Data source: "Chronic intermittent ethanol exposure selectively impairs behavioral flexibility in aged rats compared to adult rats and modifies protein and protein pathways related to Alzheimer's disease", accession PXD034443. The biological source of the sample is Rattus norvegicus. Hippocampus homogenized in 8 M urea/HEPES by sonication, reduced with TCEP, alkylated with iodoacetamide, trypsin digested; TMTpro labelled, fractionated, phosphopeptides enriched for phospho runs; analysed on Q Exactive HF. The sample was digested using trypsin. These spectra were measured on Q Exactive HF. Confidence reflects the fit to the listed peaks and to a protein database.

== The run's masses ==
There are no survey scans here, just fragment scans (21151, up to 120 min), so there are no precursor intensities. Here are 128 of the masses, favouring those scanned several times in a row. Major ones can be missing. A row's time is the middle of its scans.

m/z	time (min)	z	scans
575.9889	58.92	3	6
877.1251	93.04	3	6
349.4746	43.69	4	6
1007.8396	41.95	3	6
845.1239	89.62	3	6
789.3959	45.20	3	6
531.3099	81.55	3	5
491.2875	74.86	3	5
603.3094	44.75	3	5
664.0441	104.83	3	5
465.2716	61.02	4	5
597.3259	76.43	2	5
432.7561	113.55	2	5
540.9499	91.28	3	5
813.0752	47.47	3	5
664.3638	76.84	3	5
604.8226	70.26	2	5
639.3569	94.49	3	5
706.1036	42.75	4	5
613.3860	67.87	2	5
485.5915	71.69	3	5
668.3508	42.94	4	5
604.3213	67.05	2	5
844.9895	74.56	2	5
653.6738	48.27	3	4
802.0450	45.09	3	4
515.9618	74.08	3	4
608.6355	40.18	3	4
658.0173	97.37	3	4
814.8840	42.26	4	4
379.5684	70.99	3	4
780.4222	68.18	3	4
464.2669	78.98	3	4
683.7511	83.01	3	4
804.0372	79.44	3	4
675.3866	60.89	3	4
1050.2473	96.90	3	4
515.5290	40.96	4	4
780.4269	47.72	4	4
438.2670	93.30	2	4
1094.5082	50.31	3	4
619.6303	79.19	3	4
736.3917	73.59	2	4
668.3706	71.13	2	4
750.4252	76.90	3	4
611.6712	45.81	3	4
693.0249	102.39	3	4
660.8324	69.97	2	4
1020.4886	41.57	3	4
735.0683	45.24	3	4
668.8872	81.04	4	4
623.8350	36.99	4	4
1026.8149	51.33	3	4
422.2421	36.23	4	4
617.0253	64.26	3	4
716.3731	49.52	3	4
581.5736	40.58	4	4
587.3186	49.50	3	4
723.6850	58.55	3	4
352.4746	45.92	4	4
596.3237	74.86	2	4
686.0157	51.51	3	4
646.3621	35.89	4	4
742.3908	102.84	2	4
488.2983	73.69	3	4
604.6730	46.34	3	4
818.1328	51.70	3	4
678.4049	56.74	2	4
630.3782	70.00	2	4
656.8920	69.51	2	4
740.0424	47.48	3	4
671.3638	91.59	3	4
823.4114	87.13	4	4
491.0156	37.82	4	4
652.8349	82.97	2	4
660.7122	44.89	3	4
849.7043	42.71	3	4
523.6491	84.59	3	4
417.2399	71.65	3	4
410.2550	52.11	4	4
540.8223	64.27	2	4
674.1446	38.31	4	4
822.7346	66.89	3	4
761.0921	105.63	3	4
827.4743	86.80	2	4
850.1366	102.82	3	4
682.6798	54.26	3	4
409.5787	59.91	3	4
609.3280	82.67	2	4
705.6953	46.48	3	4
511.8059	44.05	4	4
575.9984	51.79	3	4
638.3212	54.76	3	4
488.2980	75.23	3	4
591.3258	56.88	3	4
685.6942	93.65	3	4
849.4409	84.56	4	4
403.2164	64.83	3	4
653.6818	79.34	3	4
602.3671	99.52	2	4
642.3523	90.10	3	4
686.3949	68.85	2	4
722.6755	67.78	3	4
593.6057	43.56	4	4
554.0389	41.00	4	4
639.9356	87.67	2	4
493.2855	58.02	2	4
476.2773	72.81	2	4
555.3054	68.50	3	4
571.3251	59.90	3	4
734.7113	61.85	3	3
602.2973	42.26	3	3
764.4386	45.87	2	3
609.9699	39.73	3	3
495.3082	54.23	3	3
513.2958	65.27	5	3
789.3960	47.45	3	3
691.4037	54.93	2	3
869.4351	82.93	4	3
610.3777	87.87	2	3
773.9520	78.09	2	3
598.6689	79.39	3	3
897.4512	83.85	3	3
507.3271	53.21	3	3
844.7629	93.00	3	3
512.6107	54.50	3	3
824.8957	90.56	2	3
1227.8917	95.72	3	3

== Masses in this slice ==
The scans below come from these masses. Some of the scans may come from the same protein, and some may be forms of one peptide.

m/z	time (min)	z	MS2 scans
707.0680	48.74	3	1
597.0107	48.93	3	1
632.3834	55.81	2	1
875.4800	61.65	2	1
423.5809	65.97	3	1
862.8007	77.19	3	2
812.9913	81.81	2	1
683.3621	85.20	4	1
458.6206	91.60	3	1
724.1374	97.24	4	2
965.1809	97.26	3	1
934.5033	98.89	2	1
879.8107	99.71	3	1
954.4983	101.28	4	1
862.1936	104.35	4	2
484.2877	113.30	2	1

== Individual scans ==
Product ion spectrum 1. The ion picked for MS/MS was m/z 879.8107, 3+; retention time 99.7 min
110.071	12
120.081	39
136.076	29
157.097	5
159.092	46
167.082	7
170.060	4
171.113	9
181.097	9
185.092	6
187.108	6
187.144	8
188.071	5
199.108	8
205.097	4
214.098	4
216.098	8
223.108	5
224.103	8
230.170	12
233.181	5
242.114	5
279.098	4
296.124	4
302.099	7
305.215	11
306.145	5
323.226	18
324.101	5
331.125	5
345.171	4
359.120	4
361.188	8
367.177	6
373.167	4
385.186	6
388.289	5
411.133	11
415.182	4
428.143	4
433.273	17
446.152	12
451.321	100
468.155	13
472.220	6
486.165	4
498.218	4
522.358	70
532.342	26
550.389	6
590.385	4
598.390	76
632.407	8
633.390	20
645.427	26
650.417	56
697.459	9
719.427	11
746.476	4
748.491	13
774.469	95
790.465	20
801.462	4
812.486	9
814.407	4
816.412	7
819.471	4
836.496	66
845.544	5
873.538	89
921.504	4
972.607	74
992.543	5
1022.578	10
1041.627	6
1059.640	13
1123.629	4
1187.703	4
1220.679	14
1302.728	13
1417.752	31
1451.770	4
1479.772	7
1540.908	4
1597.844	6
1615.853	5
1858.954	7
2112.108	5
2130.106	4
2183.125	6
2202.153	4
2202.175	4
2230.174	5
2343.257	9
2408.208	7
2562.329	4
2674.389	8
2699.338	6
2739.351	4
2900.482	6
Peak assignments:
m/z 451.321: y1
m/z 774.469: b4
m/z 873.538: b5
m/z 972.607: b6
m/z 522.358: y2
m/z 836.496: y4
m/z 650.417: y3
m/z 159.092: immonium W
m/z 1417.752: b10
m/z 532.342: b2
m/z 645.427: b3
m/z 633.390: y3-NH3
m/z 433.273: b1
m/z 1220.679: y7
m/z 1059.640: b7
m/z 1302.728: b9
m/z 446.152: SQDD internal
m/z 305.215: tag ion
m/z 1022.578: y5
m/z 171.113: PT-CO internal
m/z 181.097: PT-H2O internal
m/z 199.108: PT internal
m/z 216.098: SQ internal
m/z 632.407: y3-H2O
m/z 385.186: PTW internal
m/z 367.177: PTW-H2O internal
m/z 187.108: VS internal
m/z 1041.627: b7-H2O
m/z 1597.844: b12-H2O
m/z 845.544: a5
m/z 331.125: SQD internal
m/z 1615.853: b12
m/z 746.476: a4
m/z 359.120: QDD internal
m/z 819.471: y4-NH3
m/z 345.171: WW-CO internal
m/z 1187.703: b8
m/z 373.167: WW internal
m/z 1123.629: y6
Top hit: [+304.2071]-QVLEVVSQDDPTWWQAK[+304.2071], near certain, 99%
From: MAGUK p55 subfamily member 3 (Mpp3, O88954)

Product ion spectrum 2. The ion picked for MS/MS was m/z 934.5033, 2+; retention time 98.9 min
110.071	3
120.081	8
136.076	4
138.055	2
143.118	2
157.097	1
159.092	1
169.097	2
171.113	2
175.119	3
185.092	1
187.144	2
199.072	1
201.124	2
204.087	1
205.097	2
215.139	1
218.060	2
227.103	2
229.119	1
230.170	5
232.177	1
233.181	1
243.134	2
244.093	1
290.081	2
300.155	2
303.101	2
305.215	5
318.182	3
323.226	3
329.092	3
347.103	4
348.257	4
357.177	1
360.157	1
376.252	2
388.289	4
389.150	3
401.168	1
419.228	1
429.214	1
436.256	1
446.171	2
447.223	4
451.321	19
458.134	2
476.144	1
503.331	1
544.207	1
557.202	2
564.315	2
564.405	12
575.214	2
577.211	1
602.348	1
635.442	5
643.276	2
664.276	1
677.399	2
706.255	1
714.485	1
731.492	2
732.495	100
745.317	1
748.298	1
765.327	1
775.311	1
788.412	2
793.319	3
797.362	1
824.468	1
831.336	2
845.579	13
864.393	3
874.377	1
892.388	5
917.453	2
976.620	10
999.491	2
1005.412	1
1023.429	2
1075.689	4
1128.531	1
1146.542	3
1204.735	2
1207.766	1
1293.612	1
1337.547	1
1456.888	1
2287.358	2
Peak assignments:
m/z 732.495: y4
m/z 451.321: y1
m/z 845.579: y5
m/z 564.405: y2
m/z 976.620: y6
m/z 120.081: immonium F
m/z 635.442: y3
m/z 305.215: tag ion
m/z 892.388: b8
m/z 347.103: EGC[+57.0215] internal
m/z 447.223: b4
m/z 1075.689: y7
m/z 793.319: b7
m/z 318.182: b3
m/z 389.150: C[+57.0215]EV internal
m/z 329.092: EGC[+57.0215]-H2O internal
m/z 864.393: a8
m/z 446.171: GC[+57.0215]EV internal
m/z 205.097: b2
m/z 1023.429: b9
m/z 290.081: C[+57.0215]E internal
m/z 300.155: GLE internal
m/z 218.060: GC[+57.0215] internal
m/z 243.134: LE internal
m/z 169.097: PA internal
m/z 143.118: GL-CO internal
m/z 1204.735: y8
m/z 201.124: EV-CO internal
m/z 171.113: GL internal
m/z 215.139: LE-CO internal
m/z 664.276: b6
m/z 765.327: a7
m/z 874.377: b8-H2O
m/z 714.485: y4-H2O
m/z 419.228: a4
m/z 229.119: EV internal
m/z 775.311: b7-H2O
m/z 476.144: EGC[+57.0215]E internal
m/z 429.214: b4-H2O
m/z 360.157: EVM internal
m/z 357.177: GLEG internal
m/z 1005.412: b9-H2O
Top hit: FGLEGC[+57.0215]EVMIPALK[+304.2071], near certain, 99%
From: 2-oxoglutarate dehydrogenase-like, mitochondrial (Ogdhl, D3ZQD3)

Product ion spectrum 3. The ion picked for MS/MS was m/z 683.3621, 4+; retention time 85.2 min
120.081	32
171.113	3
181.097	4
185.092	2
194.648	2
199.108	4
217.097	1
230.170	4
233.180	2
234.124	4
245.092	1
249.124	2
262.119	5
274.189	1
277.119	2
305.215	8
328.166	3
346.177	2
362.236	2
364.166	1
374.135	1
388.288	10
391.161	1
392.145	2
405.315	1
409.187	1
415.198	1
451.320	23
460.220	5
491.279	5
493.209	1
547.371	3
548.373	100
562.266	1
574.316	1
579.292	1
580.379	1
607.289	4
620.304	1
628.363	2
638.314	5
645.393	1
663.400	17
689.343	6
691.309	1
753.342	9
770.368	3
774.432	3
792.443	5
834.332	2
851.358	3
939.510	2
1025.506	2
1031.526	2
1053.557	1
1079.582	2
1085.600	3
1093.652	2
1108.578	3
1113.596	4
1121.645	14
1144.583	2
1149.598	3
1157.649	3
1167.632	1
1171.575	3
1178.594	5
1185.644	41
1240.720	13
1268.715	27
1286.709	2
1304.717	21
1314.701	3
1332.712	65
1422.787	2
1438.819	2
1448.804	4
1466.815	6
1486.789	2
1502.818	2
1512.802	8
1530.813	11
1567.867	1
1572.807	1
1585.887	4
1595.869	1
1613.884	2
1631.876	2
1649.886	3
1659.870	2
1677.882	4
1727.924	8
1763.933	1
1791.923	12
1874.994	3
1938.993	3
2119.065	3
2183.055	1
Peak assignments:
m/z 548.373: y2
m/z 1332.712: b6
m/z 1185.644: b5
m/z 120.081: immonium F
m/z 1268.715: b6-CH4SO
m/z 451.320: y1
m/z 1304.717: a6
m/z 663.400: y3
m/z 1121.645: b5-CH4SO
m/z 1791.923: b10
m/z 1530.813: b8
m/z 753.342: b4
m/z 1512.802: b8-H2O
m/z 1727.924: b10-CH4SO
m/z 305.215: tag ion
m/z 1466.815: b8-CH4SO
m/z 689.343: b4-CH4SO
m/z 460.220: PTFN internal
m/z 262.119: FN internal
m/z 491.279: b2
m/z 792.443: y4
m/z 638.314: b3
m/z 234.124: FN-CO internal
m/z 1677.882: b9
m/z 181.097: PT-H2O internal
m/z 607.289: PTFNF internal
m/z 199.108: PT internal
m/z 1314.701: b6-H2O
m/z 1157.649: a5
m/z 1874.994: b11-CH4SO
m/z 1938.993: b11
m/z 774.432: y4-H2O
m/z 1649.886: a9
m/z 171.113: PT-CO internal
m/z 2119.065: b13-CH4SO
m/z 328.166: FPT-H2O internal
m/z 1613.884: b9-CH4SO
m/z 939.510: y5
m/z 392.145: FED internal
m/z 277.119: FE internal
m/z 249.124: TF internal
m/z 346.177: FPT internal
m/z 1502.818: a8
m/z 1659.870: b9-H2O
m/z 362.236: b1
m/z 1763.933: a10
m/z 1167.632: b5-H2O
m/z 580.379: K[+304.2071]F internal
m/z 645.393: y3-H2O
m/z 409.187: FNF internal
m/z 620.304: b3-H2O
m/z 574.316: b3-CH4SO
m/z 2183.055: b13
m/z 1053.557: y6
m/z 374.135: FED-H2O internal
m/z 391.161: NFE internal
Top hit: [+304.2071]-GEM[+15.9949]DK[+304.2071]FPTFNFEDPK[+304.2071], near certain, 99%
From: ATP synthase peripheral stalk subunit F6, mitochondrial (Atp5pf, P21571)

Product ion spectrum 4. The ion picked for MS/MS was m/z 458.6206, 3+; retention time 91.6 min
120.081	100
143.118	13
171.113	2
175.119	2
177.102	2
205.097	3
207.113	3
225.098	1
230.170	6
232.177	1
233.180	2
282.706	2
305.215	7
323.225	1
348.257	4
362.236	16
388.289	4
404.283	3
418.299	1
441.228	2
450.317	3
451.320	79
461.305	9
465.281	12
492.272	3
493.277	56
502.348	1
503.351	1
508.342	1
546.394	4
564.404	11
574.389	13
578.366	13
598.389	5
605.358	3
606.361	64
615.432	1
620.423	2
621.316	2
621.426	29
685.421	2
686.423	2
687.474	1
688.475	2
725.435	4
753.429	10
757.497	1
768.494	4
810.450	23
Peak assignments:
m/z 120.081: immonium F
m/z 451.320: y1
m/z 606.361: b3
m/z 493.277: b2
m/z 621.426: y3
m/z 810.450: b5
m/z 362.236: b1
m/z 143.118: GL-CO internal
m/z 578.366: a3
m/z 465.281: a2
m/z 564.404: y2
m/z 753.429: b4
m/z 305.215: tag ion
m/z 768.494: y4
m/z 725.435: a4
m/z 546.394: y2-H2O
m/z 205.097: FG internal
m/z 282.706: y2++
m/z 177.102: FG-CO internal
m/z 171.113: GL internal
Top hit: [+304.2071]-GMLFGLK[+304.2071], near certain, 99%
From: Kinase suppressor of ras 2 (Ksr2, M0RBD3)

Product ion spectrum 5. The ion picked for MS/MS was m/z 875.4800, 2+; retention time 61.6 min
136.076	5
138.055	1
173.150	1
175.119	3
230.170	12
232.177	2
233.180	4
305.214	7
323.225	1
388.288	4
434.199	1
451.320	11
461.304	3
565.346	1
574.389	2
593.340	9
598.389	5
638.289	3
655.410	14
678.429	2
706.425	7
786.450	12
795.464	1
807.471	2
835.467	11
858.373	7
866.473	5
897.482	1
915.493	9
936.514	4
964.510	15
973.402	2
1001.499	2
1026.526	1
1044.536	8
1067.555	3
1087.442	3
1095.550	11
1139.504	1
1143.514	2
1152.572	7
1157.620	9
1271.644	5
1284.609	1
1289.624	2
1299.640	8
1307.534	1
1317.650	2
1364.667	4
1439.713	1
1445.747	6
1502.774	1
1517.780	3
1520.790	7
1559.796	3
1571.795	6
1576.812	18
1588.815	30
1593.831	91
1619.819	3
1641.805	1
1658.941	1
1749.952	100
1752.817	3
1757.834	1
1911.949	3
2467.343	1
Peak assignments:
m/z 1749.952: prec
m/z 964.510: b5
m/z 655.410: y3
m/z 786.450: y4
m/z 835.467: b4
m/z 451.320: y1
m/z 1095.550: b6
m/z 1157.620: y7
m/z 593.340: b2
m/z 915.493: y5
m/z 1299.640: b8
m/z 1044.536: y6
m/z 1152.572: b7
m/z 706.425: b3
m/z 305.214: tag ion
m/z 598.389: y2
m/z 866.473: prec-H2O++
m/z 1271.644: a8
m/z 936.514: a5
m/z 1067.555: a6
m/z 807.471: a4
m/z 678.429: a3
m/z 897.482: y5-H2O
m/z 1026.526: y6-H2O
m/z 795.464: y8++
m/z 565.346: a2
Top hit: C[+57.0215]K[+304.2071]LEEMGFK[+304.2071], near certain, 99%
From: Septin-11 (Septin11, B3GNI6)

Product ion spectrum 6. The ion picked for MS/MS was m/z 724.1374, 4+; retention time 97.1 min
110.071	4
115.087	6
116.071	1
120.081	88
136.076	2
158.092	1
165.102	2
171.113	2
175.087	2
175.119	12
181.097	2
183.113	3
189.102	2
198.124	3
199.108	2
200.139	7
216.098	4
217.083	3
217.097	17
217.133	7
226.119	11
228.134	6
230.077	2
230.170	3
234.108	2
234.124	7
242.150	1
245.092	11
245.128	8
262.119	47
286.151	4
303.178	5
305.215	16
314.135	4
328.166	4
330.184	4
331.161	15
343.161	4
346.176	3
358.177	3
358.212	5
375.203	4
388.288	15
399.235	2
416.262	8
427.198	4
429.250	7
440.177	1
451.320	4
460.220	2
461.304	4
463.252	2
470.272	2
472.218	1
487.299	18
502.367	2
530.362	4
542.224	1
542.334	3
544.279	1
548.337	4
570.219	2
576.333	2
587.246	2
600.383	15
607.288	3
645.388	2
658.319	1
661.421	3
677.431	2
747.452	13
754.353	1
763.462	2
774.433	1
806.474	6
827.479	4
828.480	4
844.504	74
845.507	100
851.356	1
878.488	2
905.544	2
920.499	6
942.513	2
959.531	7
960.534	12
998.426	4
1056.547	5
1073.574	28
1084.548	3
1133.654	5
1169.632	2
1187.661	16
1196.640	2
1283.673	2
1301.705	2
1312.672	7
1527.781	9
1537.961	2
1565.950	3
Peak assignments:
m/z 120.081: immonium F
m/z 305.215: tag ion
m/z 331.161: y3
m/z 1527.781: b10
m/z 245.128: b2
m/z 217.133: a2
m/z 806.474: PK[+304.2071]FE internal
m/z 998.426: b8
m/z 216.098: y2-H2O
m/z 328.166: b3-H2O
m/z 314.135: y3-NH3
m/z 346.176: b3
m/z 661.421: LDK[+304.2071] internal
m/z 607.288: b5
m/z 217.083: y2-NH3
m/z 234.108: y2
m/z 645.388: DPK[+304.2071] internal
m/z 677.431: PK[+304.2071]F internal
m/z 905.544: PK[+304.2071]FEV internal
m/z 763.462: y4
m/z 460.220: PTFN internal
m/z 878.488: y5
m/z 774.433: EDPK[+304.2071] internal
m/z 754.353: b6
Top hit: FPTFNFEDPK[+304.2071]FEVLDK[+304.2071]PQS, near certain, 98%
From: ATP synthase peripheral stalk subunit F6, mitochondrial (Atp5pf, P21571)

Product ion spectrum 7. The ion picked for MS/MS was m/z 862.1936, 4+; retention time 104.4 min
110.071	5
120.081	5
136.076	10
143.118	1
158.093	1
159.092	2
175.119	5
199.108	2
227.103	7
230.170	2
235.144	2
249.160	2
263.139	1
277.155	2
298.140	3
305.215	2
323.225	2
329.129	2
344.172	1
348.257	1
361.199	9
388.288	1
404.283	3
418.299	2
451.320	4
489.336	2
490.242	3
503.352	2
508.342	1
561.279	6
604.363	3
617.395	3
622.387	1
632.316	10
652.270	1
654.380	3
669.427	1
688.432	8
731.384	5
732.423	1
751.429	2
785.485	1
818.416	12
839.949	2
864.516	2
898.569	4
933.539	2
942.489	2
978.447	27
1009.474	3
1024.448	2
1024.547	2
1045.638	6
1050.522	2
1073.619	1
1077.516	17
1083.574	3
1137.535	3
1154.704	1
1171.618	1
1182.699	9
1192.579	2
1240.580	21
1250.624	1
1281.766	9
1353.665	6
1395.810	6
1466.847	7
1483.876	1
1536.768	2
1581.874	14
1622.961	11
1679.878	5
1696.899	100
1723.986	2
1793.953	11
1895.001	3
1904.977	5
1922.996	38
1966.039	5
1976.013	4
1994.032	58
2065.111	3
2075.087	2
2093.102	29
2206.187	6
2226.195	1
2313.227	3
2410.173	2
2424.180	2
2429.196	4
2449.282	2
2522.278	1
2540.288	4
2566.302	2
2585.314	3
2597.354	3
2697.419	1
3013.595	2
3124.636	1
Peak assignments:
m/z 1696.899: b13
m/z 1994.032: b16
m/z 1922.996: b15
m/z 2093.102: b17
m/z 978.447: y8
m/z 1240.580: y10
m/z 1077.516: y9
m/z 1581.874: b12
m/z 818.416: y7
m/z 1793.953: b14
m/z 136.076: immonium Y
m/z 632.316: y5
m/z 1182.699: b8
m/z 361.199: y2
m/z 1281.766: b9
m/z 688.432: b4
m/z 1466.847: b11
m/z 227.103: PE internal
m/z 1395.810: b10
m/z 561.279: y4
m/z 1353.665: y11
m/z 2206.187: b18
m/z 1045.638: b7
m/z 1679.878: b13-NH3
m/z 731.384: y6
m/z 120.081: immonium F
m/z 175.119: y1
m/z 1966.039: a16
m/z 110.071: immonium H
m/z 1904.977: b15-H2O
m/z 1976.013: b16-H2O
m/z 898.569: b6
m/z 404.283: b1
m/z 1895.001: a15
m/z 2065.111: a17
m/z 490.242: y3
m/z 298.140: PEA internal
m/z 617.395: b3
m/z 235.144: YV-CO internal
m/z 2075.087: b17-H2O
m/z 305.215: tag ion
m/z 277.155: IY internal
m/z 839.949: b13-H2O++
m/z 249.160: IY-CO internal
m/z 199.108: PE-CO internal
m/z 159.092: immonium W
m/z 503.352: b2
m/z 344.172: y2-NH3
m/z 263.139: YV internal
m/z 1154.704: a8
m/z 158.093: y1-NH3
m/z 785.485: b5
Top hit: [+304.2071]-VVNAPIFHVNADDPEAVIYVC[+57.0215]SVAAEWR, near certain, 99%
From: 2-oxoglutarate dehydrogenase-like, mitochondrial (Ogdhl, D3ZQD3)

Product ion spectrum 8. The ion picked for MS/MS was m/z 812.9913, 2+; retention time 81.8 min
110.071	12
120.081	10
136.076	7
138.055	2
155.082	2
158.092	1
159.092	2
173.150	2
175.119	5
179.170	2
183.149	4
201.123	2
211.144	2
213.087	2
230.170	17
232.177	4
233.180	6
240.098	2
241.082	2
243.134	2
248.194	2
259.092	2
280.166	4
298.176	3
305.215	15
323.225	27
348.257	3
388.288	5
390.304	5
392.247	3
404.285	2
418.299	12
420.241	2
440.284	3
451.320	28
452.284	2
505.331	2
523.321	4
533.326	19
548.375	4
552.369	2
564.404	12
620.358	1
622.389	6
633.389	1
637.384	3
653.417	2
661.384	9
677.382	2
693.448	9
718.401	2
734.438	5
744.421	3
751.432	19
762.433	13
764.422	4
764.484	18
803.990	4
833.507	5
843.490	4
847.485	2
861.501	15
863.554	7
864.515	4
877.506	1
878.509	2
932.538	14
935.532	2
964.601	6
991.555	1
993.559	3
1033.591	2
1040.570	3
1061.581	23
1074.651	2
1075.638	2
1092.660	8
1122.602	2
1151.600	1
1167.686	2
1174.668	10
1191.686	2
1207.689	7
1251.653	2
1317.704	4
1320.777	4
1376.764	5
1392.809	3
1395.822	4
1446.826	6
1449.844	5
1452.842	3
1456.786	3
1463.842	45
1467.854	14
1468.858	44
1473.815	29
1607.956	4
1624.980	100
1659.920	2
Peak assignments:
m/z 1624.980: prec
m/z 451.320: y1
m/z 1061.581: b7
m/z 533.326: b2
m/z 764.484: y4
m/z 861.501: b5
m/z 305.215: tag ion
m/z 932.538: b6
m/z 762.433: b4
m/z 418.299: b1
m/z 564.404: y2
m/z 1174.668: b8
m/z 661.384: b3
m/z 693.448: y3
m/z 1092.660: y7
m/z 863.554: y5
m/z 1207.689: y8
m/z 964.601: y6
m/z 833.507: a5
m/z 390.304: a1
m/z 734.438: a4
m/z 803.990: prec-H2O++
m/z 843.490: b5-H2O
m/z 744.421: b4-H2O
m/z 505.331: a2
m/z 1075.638: y7-NH3
m/z 1033.591: a7
m/z 1074.651: y7-H2O
m/z 633.389: a3
Top hit: [+304.2071]-LDQTVAELK[+304.2071], near certain, 99%
From: Tubulin-specific chaperone cofactor E-like protein (Tbcel, Q5PQJ7)

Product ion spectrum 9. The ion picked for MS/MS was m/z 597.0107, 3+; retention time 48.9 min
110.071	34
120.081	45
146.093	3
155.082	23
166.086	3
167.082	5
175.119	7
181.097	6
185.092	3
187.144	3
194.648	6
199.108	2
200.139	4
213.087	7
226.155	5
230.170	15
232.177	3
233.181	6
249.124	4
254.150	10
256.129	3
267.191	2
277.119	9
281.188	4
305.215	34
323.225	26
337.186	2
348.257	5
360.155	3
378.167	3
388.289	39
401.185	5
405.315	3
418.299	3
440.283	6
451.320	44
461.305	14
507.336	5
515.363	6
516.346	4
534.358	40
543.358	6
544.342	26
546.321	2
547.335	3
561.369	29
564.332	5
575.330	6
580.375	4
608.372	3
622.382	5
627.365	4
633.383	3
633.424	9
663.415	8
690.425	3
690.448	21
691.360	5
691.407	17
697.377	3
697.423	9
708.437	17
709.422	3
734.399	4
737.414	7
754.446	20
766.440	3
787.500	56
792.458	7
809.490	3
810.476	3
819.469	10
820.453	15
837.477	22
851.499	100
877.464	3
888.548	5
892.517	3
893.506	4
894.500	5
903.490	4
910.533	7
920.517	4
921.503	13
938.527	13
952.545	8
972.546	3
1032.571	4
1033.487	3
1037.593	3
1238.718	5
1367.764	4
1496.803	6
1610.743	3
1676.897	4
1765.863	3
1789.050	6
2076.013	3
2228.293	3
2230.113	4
Peak assignments:
m/z 851.499: y5
m/z 787.500: y5-CH4SO
m/z 120.081: immonium F
m/z 451.320: y1
m/z 534.358: y2-CH4SO
m/z 305.215: tag ion
m/z 561.369: b2
m/z 544.342: b2-NH3
m/z 155.082: PG internal
m/z 837.477: b4
m/z 690.448: y4-CH4SO
m/z 754.446: y4
m/z 708.437: b3
m/z 691.407: b3-NH3
m/z 820.453: b4-NH3
m/z 938.527: b5
m/z 921.503: b5-NH3
m/z 819.469: b4-H2O
m/z 254.150: PGV internal
m/z 277.119: FE internal
m/z 633.424: y3-CH4SO
m/z 697.423: y3
m/z 952.545: y6
m/z 737.414: y4-NH3
m/z 910.533: a5
m/z 543.358: b2-H2O
m/z 181.097: TP-H2O internal
m/z 401.185: PGVM[+15.9949] internal
m/z 888.548: y6-CH4SO
m/z 249.124: FE-CO internal
m/z 920.517: b5-H2O
m/z 580.375: K[+304.2071]F internal
m/z 281.188: b2++
m/z 378.167: FET internal
m/z 709.422: K[+304.2071]FE internal
m/z 809.490: a4
m/z 360.155: FET-H2O internal
m/z 690.425: b3-H2O
m/z 256.129: TPG internal
m/z 199.108: TP internal
Top hit: QK[+304.2071]FETPGVM[+15.9949]K[+304.2071], near certain, 99%
From: 2-oxoglutarate dehydrogenase-like, mitochondrial (Ogdhl, D3ZQD3)

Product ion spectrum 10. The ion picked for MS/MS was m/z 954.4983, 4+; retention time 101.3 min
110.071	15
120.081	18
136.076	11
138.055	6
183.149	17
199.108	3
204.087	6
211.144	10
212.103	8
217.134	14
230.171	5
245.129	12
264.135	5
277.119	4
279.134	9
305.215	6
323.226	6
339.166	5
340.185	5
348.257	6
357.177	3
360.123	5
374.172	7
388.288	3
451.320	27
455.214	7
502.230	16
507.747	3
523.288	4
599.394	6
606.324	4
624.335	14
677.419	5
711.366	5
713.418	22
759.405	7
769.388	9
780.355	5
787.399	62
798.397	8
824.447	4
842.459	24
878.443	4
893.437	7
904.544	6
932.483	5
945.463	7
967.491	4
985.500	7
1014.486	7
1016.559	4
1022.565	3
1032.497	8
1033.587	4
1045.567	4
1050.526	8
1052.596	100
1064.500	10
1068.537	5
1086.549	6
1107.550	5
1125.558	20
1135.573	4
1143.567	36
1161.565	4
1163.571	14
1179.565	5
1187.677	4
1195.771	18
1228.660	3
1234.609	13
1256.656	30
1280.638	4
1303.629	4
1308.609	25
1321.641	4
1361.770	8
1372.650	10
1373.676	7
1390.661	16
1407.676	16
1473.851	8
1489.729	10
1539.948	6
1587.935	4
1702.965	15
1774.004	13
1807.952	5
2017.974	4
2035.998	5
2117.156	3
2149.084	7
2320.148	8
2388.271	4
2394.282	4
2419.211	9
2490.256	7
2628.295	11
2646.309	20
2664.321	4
Peak assignments:
m/z 1052.596: y6
m/z 787.399: b4
m/z 1143.567: b8
m/z 1256.656: b9
m/z 451.320: y1
m/z 842.459: y4
m/z 713.418: y3
m/z 1125.558: b8-H2O
m/z 2646.309: b23-H2O
m/z 120.081: immonium F
m/z 183.149: IP-CO internal
m/z 110.071: immonium H
m/z 624.335: b3
m/z 136.076: immonium Y
m/z 211.144: IP internal
m/z 2419.211: b20
m/z 769.388: b4-H2O
m/z 2320.148: b19
m/z 759.405: a4
m/z 455.214: IPED internal
m/z 2490.256: b21
m/z 1373.676: b24-NH3++
m/z 2149.084: b17
m/z 985.500: b6
m/z 305.215: tag ion
m/z 1086.549: b7
m/z 2035.998: b16
m/z 340.185: IPE internal
m/z 1068.537: b7-H2O
m/z 1280.638: b22-NH3++
m/z 606.324: b3-H2O
m/z 824.447: y4-H2O
m/z 523.288: b2
m/z 2017.974: b16-H2O
m/z 2664.321: b23
m/z 967.491: b6-H2O
m/z 357.177: PTTG internal
m/z 1228.660: a9
m/z 199.108: PT internal
m/z 2117.156: y17
Top hit: [+304.2071]-SMTYPTTGIPEDTLSHIGNVASSVPLEDFK[+304.2071], near certain, 99%
From: 2-oxoglutarate dehydrogenase-like, mitochondrial (Ogdhl, D3ZQD3)

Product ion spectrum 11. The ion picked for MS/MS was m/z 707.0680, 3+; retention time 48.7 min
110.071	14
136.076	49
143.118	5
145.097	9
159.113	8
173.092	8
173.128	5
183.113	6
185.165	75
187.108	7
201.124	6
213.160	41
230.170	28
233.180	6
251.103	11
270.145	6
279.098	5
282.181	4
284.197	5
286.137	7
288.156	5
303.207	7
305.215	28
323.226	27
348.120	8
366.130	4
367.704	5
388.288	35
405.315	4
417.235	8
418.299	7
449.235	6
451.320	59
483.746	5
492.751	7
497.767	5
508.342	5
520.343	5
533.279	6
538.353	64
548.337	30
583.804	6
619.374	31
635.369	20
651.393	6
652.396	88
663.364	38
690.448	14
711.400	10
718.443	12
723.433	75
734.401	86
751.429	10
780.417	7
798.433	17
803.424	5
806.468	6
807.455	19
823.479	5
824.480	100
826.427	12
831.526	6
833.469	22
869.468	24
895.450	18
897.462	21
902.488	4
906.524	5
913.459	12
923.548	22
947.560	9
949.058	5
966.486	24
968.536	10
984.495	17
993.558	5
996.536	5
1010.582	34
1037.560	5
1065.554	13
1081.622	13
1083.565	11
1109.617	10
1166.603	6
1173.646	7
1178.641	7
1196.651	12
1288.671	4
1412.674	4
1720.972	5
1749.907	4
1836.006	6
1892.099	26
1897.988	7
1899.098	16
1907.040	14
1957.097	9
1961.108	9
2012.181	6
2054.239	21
Peak assignments:
m/z 824.480: y5
m/z 652.396: y3
m/z 734.401: b11++
m/z 723.433: y4
m/z 185.165: a2
m/z 538.353: y2
m/z 451.320: y1
m/z 136.076: immonium Y
m/z 213.160: b2
m/z 663.364: DK[+304.2071]D internal
m/z 1010.582: y7
m/z 619.374: ADK[+304.2071] internal
m/z 548.337: DK[+304.2071] internal
m/z 305.215: tag ion
m/z 923.548: y6
m/z 635.369: y3-NH3
m/z 807.455: y5-NH3
m/z 798.433: K[+304.2071]DYS internal
m/z 1907.040: y12
m/z 1081.622: a7
m/z 826.427: b13-NH3++
m/z 718.443: VADK[+304.2071] internal
m/z 1196.651: b8
m/z 251.103: YS internal
m/z 711.400: K[+304.2071]DY internal
m/z 1109.617: b7
m/z 145.097: TA-CO internal
m/z 159.113: SV-CO internal
m/z 348.120: DYS-H2O internal
m/z 173.092: TA internal
m/z 1178.641: b8-H2O
m/z 1173.646: y8
m/z 187.108: SV internal
m/z 806.468: y5-H2O
m/z 1836.006: y11
m/z 831.526: b5
m/z 270.145: SVT-H2O internal
m/z 201.124: VT internal
m/z 183.113: VT-H2O internal
m/z 993.558: y7-NH3
m/z 279.098: DY internal
m/z 906.524: y6-NH3
m/z 284.197: b3
m/z 1720.972: y10
m/z 520.343: y2-H2O
m/z 173.128: VT-CO internal
m/z 288.156: SVT internal
m/z 1288.671: y9
m/z 366.130: DYS internal
Top hit: IVADK[+304.2071]DYSVTANSK[+304.2071], near certain, 99%
From: L-lactate dehydrogenase B chain (Ldhb, P42123)

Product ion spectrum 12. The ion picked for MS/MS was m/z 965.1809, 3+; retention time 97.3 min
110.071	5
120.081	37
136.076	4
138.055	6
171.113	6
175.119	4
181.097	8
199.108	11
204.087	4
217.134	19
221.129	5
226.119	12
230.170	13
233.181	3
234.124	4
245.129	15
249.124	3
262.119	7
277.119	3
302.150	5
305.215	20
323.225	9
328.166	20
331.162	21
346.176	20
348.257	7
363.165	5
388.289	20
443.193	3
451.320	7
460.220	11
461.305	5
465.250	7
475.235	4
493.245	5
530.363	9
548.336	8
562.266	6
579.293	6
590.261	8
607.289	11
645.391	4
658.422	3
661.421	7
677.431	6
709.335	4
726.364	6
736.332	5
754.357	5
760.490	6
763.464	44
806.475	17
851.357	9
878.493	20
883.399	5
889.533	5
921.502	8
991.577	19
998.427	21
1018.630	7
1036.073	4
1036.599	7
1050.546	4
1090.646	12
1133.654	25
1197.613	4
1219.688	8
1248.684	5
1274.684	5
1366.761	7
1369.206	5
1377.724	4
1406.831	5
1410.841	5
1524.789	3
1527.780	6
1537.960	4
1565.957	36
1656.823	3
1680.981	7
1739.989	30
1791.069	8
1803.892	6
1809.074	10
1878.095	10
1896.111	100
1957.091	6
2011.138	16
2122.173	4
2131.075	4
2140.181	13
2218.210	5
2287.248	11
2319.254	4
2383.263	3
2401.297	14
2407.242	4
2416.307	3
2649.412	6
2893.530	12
Same neutral mass as scan 6, at another charge and at about the same time. The peaks in common include that scan's b3, b5, b6, b8, b10, y3, y4 and y5.
Peak assignments:
m/z 1896.111: y11
m/z 763.464: y4
m/z 120.081: immonium F
m/z 331.162: y3
m/z 998.427: b8
m/z 305.215: tag ion
m/z 346.176: b3
m/z 878.493: y5
m/z 328.166: b3-H2O
m/z 991.577: y6
m/z 217.134: a2
m/z 806.475: PK[+304.2071]FE internal
m/z 2011.138: y12
m/z 245.129: b2
m/z 2401.297: y15
m/z 2140.181: y13
m/z 226.119: PQ internal
m/z 2893.530: prec
m/z 1090.646: y7
m/z 607.289: b5
m/z 2287.248: y14
m/z 460.220: PTFN internal
m/z 199.108: PT internal
m/z 1878.095: y11-H2O
m/z 530.363: PK[+304.2071] internal
m/z 181.097: PT-H2O internal
m/z 590.261: b5-NH3
m/z 548.336: DK[+304.2071] internal
m/z 1219.688: y8
m/z 1366.761: y9
m/z 1018.630: PK[+304.2071]FEVL internal
m/z 262.119: FN internal
m/z 661.421: LDK[+304.2071] internal
m/z 465.250: a4
m/z 171.113: PT-CO internal
m/z 2649.412: y17
m/z 579.293: a5
m/z 760.490: VLDK[+304.2071] internal
m/z 1803.892: b12
m/z 726.364: a6
m/z 677.431: PK[+304.2071]F internal
m/z 1527.780: b10
m/z 736.332: PTFNFE internal
m/z 363.165: TFN internal
m/z 1274.684: y16++
m/z 221.129: TF-CO internal
m/z 754.357: b6
m/z 493.245: b4
m/z 883.399: b7
m/z 2131.075: b15
m/z 645.391: DPK[+304.2071] internal
m/z 2122.173: y13-H2O
m/z 475.235: b4-H2O
m/z 234.124: FN-CO internal
m/z 249.124: TF internal
m/z 277.119: FE internal
m/z 2383.263: y15-H2O
m/z 658.422: K[+304.2071]PQ internal
Top hit: FPTFNFEDPK[+304.2071]FEVLDK[+304.2071]PQS, near certain, 99%
From: ATP synthase peripheral stalk subunit F6, mitochondrial (Atp5pf, P21571)

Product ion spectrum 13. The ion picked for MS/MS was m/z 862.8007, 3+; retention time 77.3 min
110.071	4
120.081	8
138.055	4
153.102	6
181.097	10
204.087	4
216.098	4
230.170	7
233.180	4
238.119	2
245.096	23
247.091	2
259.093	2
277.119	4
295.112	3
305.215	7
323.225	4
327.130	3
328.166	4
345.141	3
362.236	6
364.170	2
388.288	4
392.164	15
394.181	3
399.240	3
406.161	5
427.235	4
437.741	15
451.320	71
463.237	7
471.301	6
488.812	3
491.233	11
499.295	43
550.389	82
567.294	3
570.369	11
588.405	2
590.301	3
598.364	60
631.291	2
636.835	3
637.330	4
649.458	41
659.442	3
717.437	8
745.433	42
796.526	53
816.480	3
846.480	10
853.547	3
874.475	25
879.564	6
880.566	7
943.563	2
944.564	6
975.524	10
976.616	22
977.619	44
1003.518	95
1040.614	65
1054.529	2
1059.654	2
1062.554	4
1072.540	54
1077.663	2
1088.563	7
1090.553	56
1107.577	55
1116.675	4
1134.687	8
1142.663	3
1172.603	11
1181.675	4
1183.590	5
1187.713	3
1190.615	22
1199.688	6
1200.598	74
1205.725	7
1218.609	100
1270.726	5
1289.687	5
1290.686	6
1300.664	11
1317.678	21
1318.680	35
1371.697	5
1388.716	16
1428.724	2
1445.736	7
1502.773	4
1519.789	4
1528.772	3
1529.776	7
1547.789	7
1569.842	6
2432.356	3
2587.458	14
Peak assignments:
m/z 1218.609: b8
m/z 1003.518: b6
m/z 550.389: y2
m/z 1200.598: b8-H2O
m/z 451.320: y1
m/z 1040.614: y6
m/z 598.364: b3
m/z 1090.553: b7
m/z 1072.540: b7-H2O
m/z 796.526: y4
m/z 499.295: b2
m/z 745.433: b4
m/z 649.458: y3
m/z 874.475: b5
m/z 245.096: PM[+15.9949] internal
m/z 976.616: y6-CH4SO
m/z 1190.615: a8
m/z 1317.678: b9
m/z 1388.716: b10
m/z 392.164: PM[+15.9949]F internal
m/z 437.741: b5++
m/z 491.233: PM[+15.9949]FV internal
m/z 570.369: a3
m/z 975.524: a6
m/z 846.480: a5
m/z 717.437: a4
m/z 1134.687: y8-CH4SO
m/z 120.081: immonium F
m/z 1445.736: b11
m/z 1205.725: y9-CH4SO
m/z 305.215: tag ion
m/z 362.236: b1
m/z 1290.686: a9 13C
m/z 879.564: y5-CH4SO
m/z 471.301: a2
m/z 1371.697: b10-NH3
m/z 406.161: FEE internal
m/z 1289.687: a9
m/z 1062.554: a7
m/z 216.098: SQ internal
m/z 277.119: FE internal
m/z 110.071: immonium H
m/z 1528.772: b12-H2O
m/z 590.301: PM[+15.9949]FVV internal
m/z 327.130: ESQ-H2O internal
m/z 345.141: ESQ internal
m/z 295.112: M[+15.9949]F internal
m/z 394.181: M[+15.9949]FV internal
m/z 943.563: y5
m/z 1077.663: y7-CH4SO
m/z 259.093: EE internal
Top hit: [+304.2071]-GHVFEESQVAGTPM[+15.9949]FVVK[+304.2071], near certain, 99%
From: Elongation factor 2 (Eef2, P05197)

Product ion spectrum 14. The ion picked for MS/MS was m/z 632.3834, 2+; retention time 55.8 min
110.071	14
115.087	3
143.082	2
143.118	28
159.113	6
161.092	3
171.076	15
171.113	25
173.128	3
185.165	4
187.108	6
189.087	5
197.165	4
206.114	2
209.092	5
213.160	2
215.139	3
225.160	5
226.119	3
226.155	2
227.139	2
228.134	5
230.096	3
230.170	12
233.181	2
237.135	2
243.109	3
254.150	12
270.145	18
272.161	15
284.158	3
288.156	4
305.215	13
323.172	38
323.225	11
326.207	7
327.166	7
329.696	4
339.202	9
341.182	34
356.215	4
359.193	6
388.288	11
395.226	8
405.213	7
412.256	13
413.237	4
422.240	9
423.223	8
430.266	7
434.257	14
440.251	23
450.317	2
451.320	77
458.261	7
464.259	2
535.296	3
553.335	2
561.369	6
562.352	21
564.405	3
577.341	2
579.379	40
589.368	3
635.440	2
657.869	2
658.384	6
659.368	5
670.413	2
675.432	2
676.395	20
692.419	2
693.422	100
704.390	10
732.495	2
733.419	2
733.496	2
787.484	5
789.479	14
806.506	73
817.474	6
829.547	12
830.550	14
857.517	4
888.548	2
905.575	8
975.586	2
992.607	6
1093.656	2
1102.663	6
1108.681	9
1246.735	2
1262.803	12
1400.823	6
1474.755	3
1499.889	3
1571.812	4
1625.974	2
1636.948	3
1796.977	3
Peak assignments:
m/z 693.422: y3
m/z 451.320: y1
m/z 806.506: y4
m/z 579.379: y2
m/z 341.182: b4-H2O
m/z 143.118: a2
m/z 171.113: b2
m/z 440.251: b5-H2O
m/z 562.352: y2-NH3
m/z 676.395: y3-NH3
m/z 270.145: TSV-H2O internal
m/z 272.161: b3
m/z 171.076: TS-H2O internal
m/z 789.479: y4-NH3
m/z 305.215: tag ion
m/z 254.150: b3-H2O
m/z 905.575: y5
m/z 430.266: a5
m/z 458.261: b5
m/z 561.369: y2-H2O
m/z 187.108: SV internal
m/z 359.193: b4
m/z 992.607: y6
m/z 159.113: SV-CO internal
m/z 189.087: TS internal
m/z 228.134: IN internal
m/z 185.165: VI-CO internal
m/z 288.156: TSV internal
m/z 215.139: LT internal
m/z 243.109: NQ internal
m/z 161.092: TS-CO internal
m/z 553.335: b6-H2O
m/z 213.160: VI internal
m/z 1093.656: y7
m/z 888.548: y5-NH3
m/z 975.586: y6-NH3
Top hit: GLTSVINQK[+304.2071], near certain, 99%
From: L-lactate dehydrogenase B chain (Ldhb, P42123)

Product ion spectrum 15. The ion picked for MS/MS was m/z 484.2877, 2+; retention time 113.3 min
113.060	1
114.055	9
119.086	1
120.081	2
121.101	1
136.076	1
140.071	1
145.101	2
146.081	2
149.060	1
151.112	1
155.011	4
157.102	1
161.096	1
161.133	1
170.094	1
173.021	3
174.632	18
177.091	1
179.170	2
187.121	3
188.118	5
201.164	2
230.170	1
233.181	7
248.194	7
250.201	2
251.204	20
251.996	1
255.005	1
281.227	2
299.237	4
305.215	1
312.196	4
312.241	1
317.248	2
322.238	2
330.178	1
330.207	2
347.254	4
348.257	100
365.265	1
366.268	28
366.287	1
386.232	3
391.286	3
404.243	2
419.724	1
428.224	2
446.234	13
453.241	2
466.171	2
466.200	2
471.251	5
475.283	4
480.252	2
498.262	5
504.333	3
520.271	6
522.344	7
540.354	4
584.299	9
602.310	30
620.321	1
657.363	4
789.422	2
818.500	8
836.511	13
Peak assignments: nothing assigned
Top hit: unassigned

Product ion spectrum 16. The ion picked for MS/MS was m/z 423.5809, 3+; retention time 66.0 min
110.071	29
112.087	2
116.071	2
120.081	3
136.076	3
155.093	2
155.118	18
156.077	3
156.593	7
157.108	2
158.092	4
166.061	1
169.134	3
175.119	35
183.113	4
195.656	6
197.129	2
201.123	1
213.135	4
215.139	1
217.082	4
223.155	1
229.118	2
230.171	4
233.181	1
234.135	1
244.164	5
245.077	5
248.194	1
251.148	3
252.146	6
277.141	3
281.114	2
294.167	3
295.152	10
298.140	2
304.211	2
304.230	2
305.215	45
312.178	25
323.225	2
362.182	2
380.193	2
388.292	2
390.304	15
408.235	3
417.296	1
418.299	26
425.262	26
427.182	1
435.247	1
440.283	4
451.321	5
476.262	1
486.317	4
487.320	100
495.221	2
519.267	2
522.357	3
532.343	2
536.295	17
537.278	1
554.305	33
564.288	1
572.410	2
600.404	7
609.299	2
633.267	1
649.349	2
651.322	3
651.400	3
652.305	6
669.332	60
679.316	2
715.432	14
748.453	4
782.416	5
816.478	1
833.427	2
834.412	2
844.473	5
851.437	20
Peak assignments:
m/z 305.215: tag ion
m/z 175.119: y1
m/z 110.071: immonium H
m/z 418.299: b1
m/z 425.262: y3
m/z 312.178: y2
m/z 851.437: y7
m/z 390.304: a1
m/z 295.152: y2-NH3
m/z 156.593: y2++
m/z 844.473: b5
m/z 213.135: y3++
m/z 158.092: y1-NH3
m/z 408.235: y3-NH3
m/z 294.167: y2-H2O
m/z 112.087: immonium R-NH3
m/z 833.427: y7-H2O
m/z 834.412: y7-NH3
m/z 157.108: y1-H2O
m/z 427.182: DPDV internal
m/z 816.478: a5
Top hit: [+304.2071]-IDPDVIHR, very likely, 85% or something unlisted, long shot, 15%
From: Sulfotransferase (Hs3st4, A0A8I5ZUU3)

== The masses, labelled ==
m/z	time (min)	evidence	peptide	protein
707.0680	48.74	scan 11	IVADK[+304.2071]DYSVTANSK[+304.2071]	Ldhb
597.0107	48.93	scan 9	QK[+304.2071]FETPGVM[+15.9949]K[+304.2071]	Ogdhl
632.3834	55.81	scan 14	GLTSVINQK[+304.2071]	Ldhb
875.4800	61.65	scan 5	C[+57.0215]K[+304.2071]LEEMGFK[+304.2071]	Septin11
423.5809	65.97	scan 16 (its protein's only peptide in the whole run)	[+304.2071]-IDPDVIHR	Hs3st4 (rests on one peptide)
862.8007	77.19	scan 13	[+304.2071]-GHVFEESQVAGTPM[+15.9949]FVVK[+304.2071]	Eef2
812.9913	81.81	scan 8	[+304.2071]-LDQTVAELK[+304.2071]	Tbcel
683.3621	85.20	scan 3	[+304.2071]-GEM[+15.9949]DK[+304.2071]FPTFNFEDPK[+304.2071]	Atp5pf
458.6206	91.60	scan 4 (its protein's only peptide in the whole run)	[+304.2071]-GMLFGLK[+304.2071]	Ksr2 (rests on one peptide)
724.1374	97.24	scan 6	FPTFNFEDPK[+304.2071]FEVLDK[+304.2071]PQS	Atp5pf
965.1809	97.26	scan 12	FPTFNFEDPK[+304.2071]FEVLDK[+304.2071]PQS	Atp5pf
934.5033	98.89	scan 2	FGLEGC[+57.0215]EVMIPALK[+304.2071]	Ogdhl
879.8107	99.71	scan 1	[+304.2071]-QVLEVVSQDDPTWWQAK[+304.2071]	Mpp3
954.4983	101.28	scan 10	[+304.2071]-SMTYPTTGIPEDTLSHIGNVASSVPLEDFK[+304.2071]	Ogdhl
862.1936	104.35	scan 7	[+304.2071]-VVNAPIFHVNADDPEAVIYVC[+57.0215]SVAAEWR	Ogdhl
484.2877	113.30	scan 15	no label	-

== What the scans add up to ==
- Scans 2, 7, 9 and 10: 4 peptides of 2-oxoglutarate dehydrogenase-like, mitochondrial (Ogdhl, D3ZQD3). These scans cover residues 223-232, 265-278, 454-481 and 588-617 of its 1010 residues.
- Scans 3, 6 and 12: 2 peptides of ATP synthase peripheral stalk subunit F6, mitochondrial (Atp5pf, P21571). These scans cover residues 85-108 of its 108 residues.
- Scans 11 and 14: 2 peptides of L-lactate dehydrogenase B chain (Ldhb, P42123). These scans cover residues 78-91 and 300-308 of its 334 residues.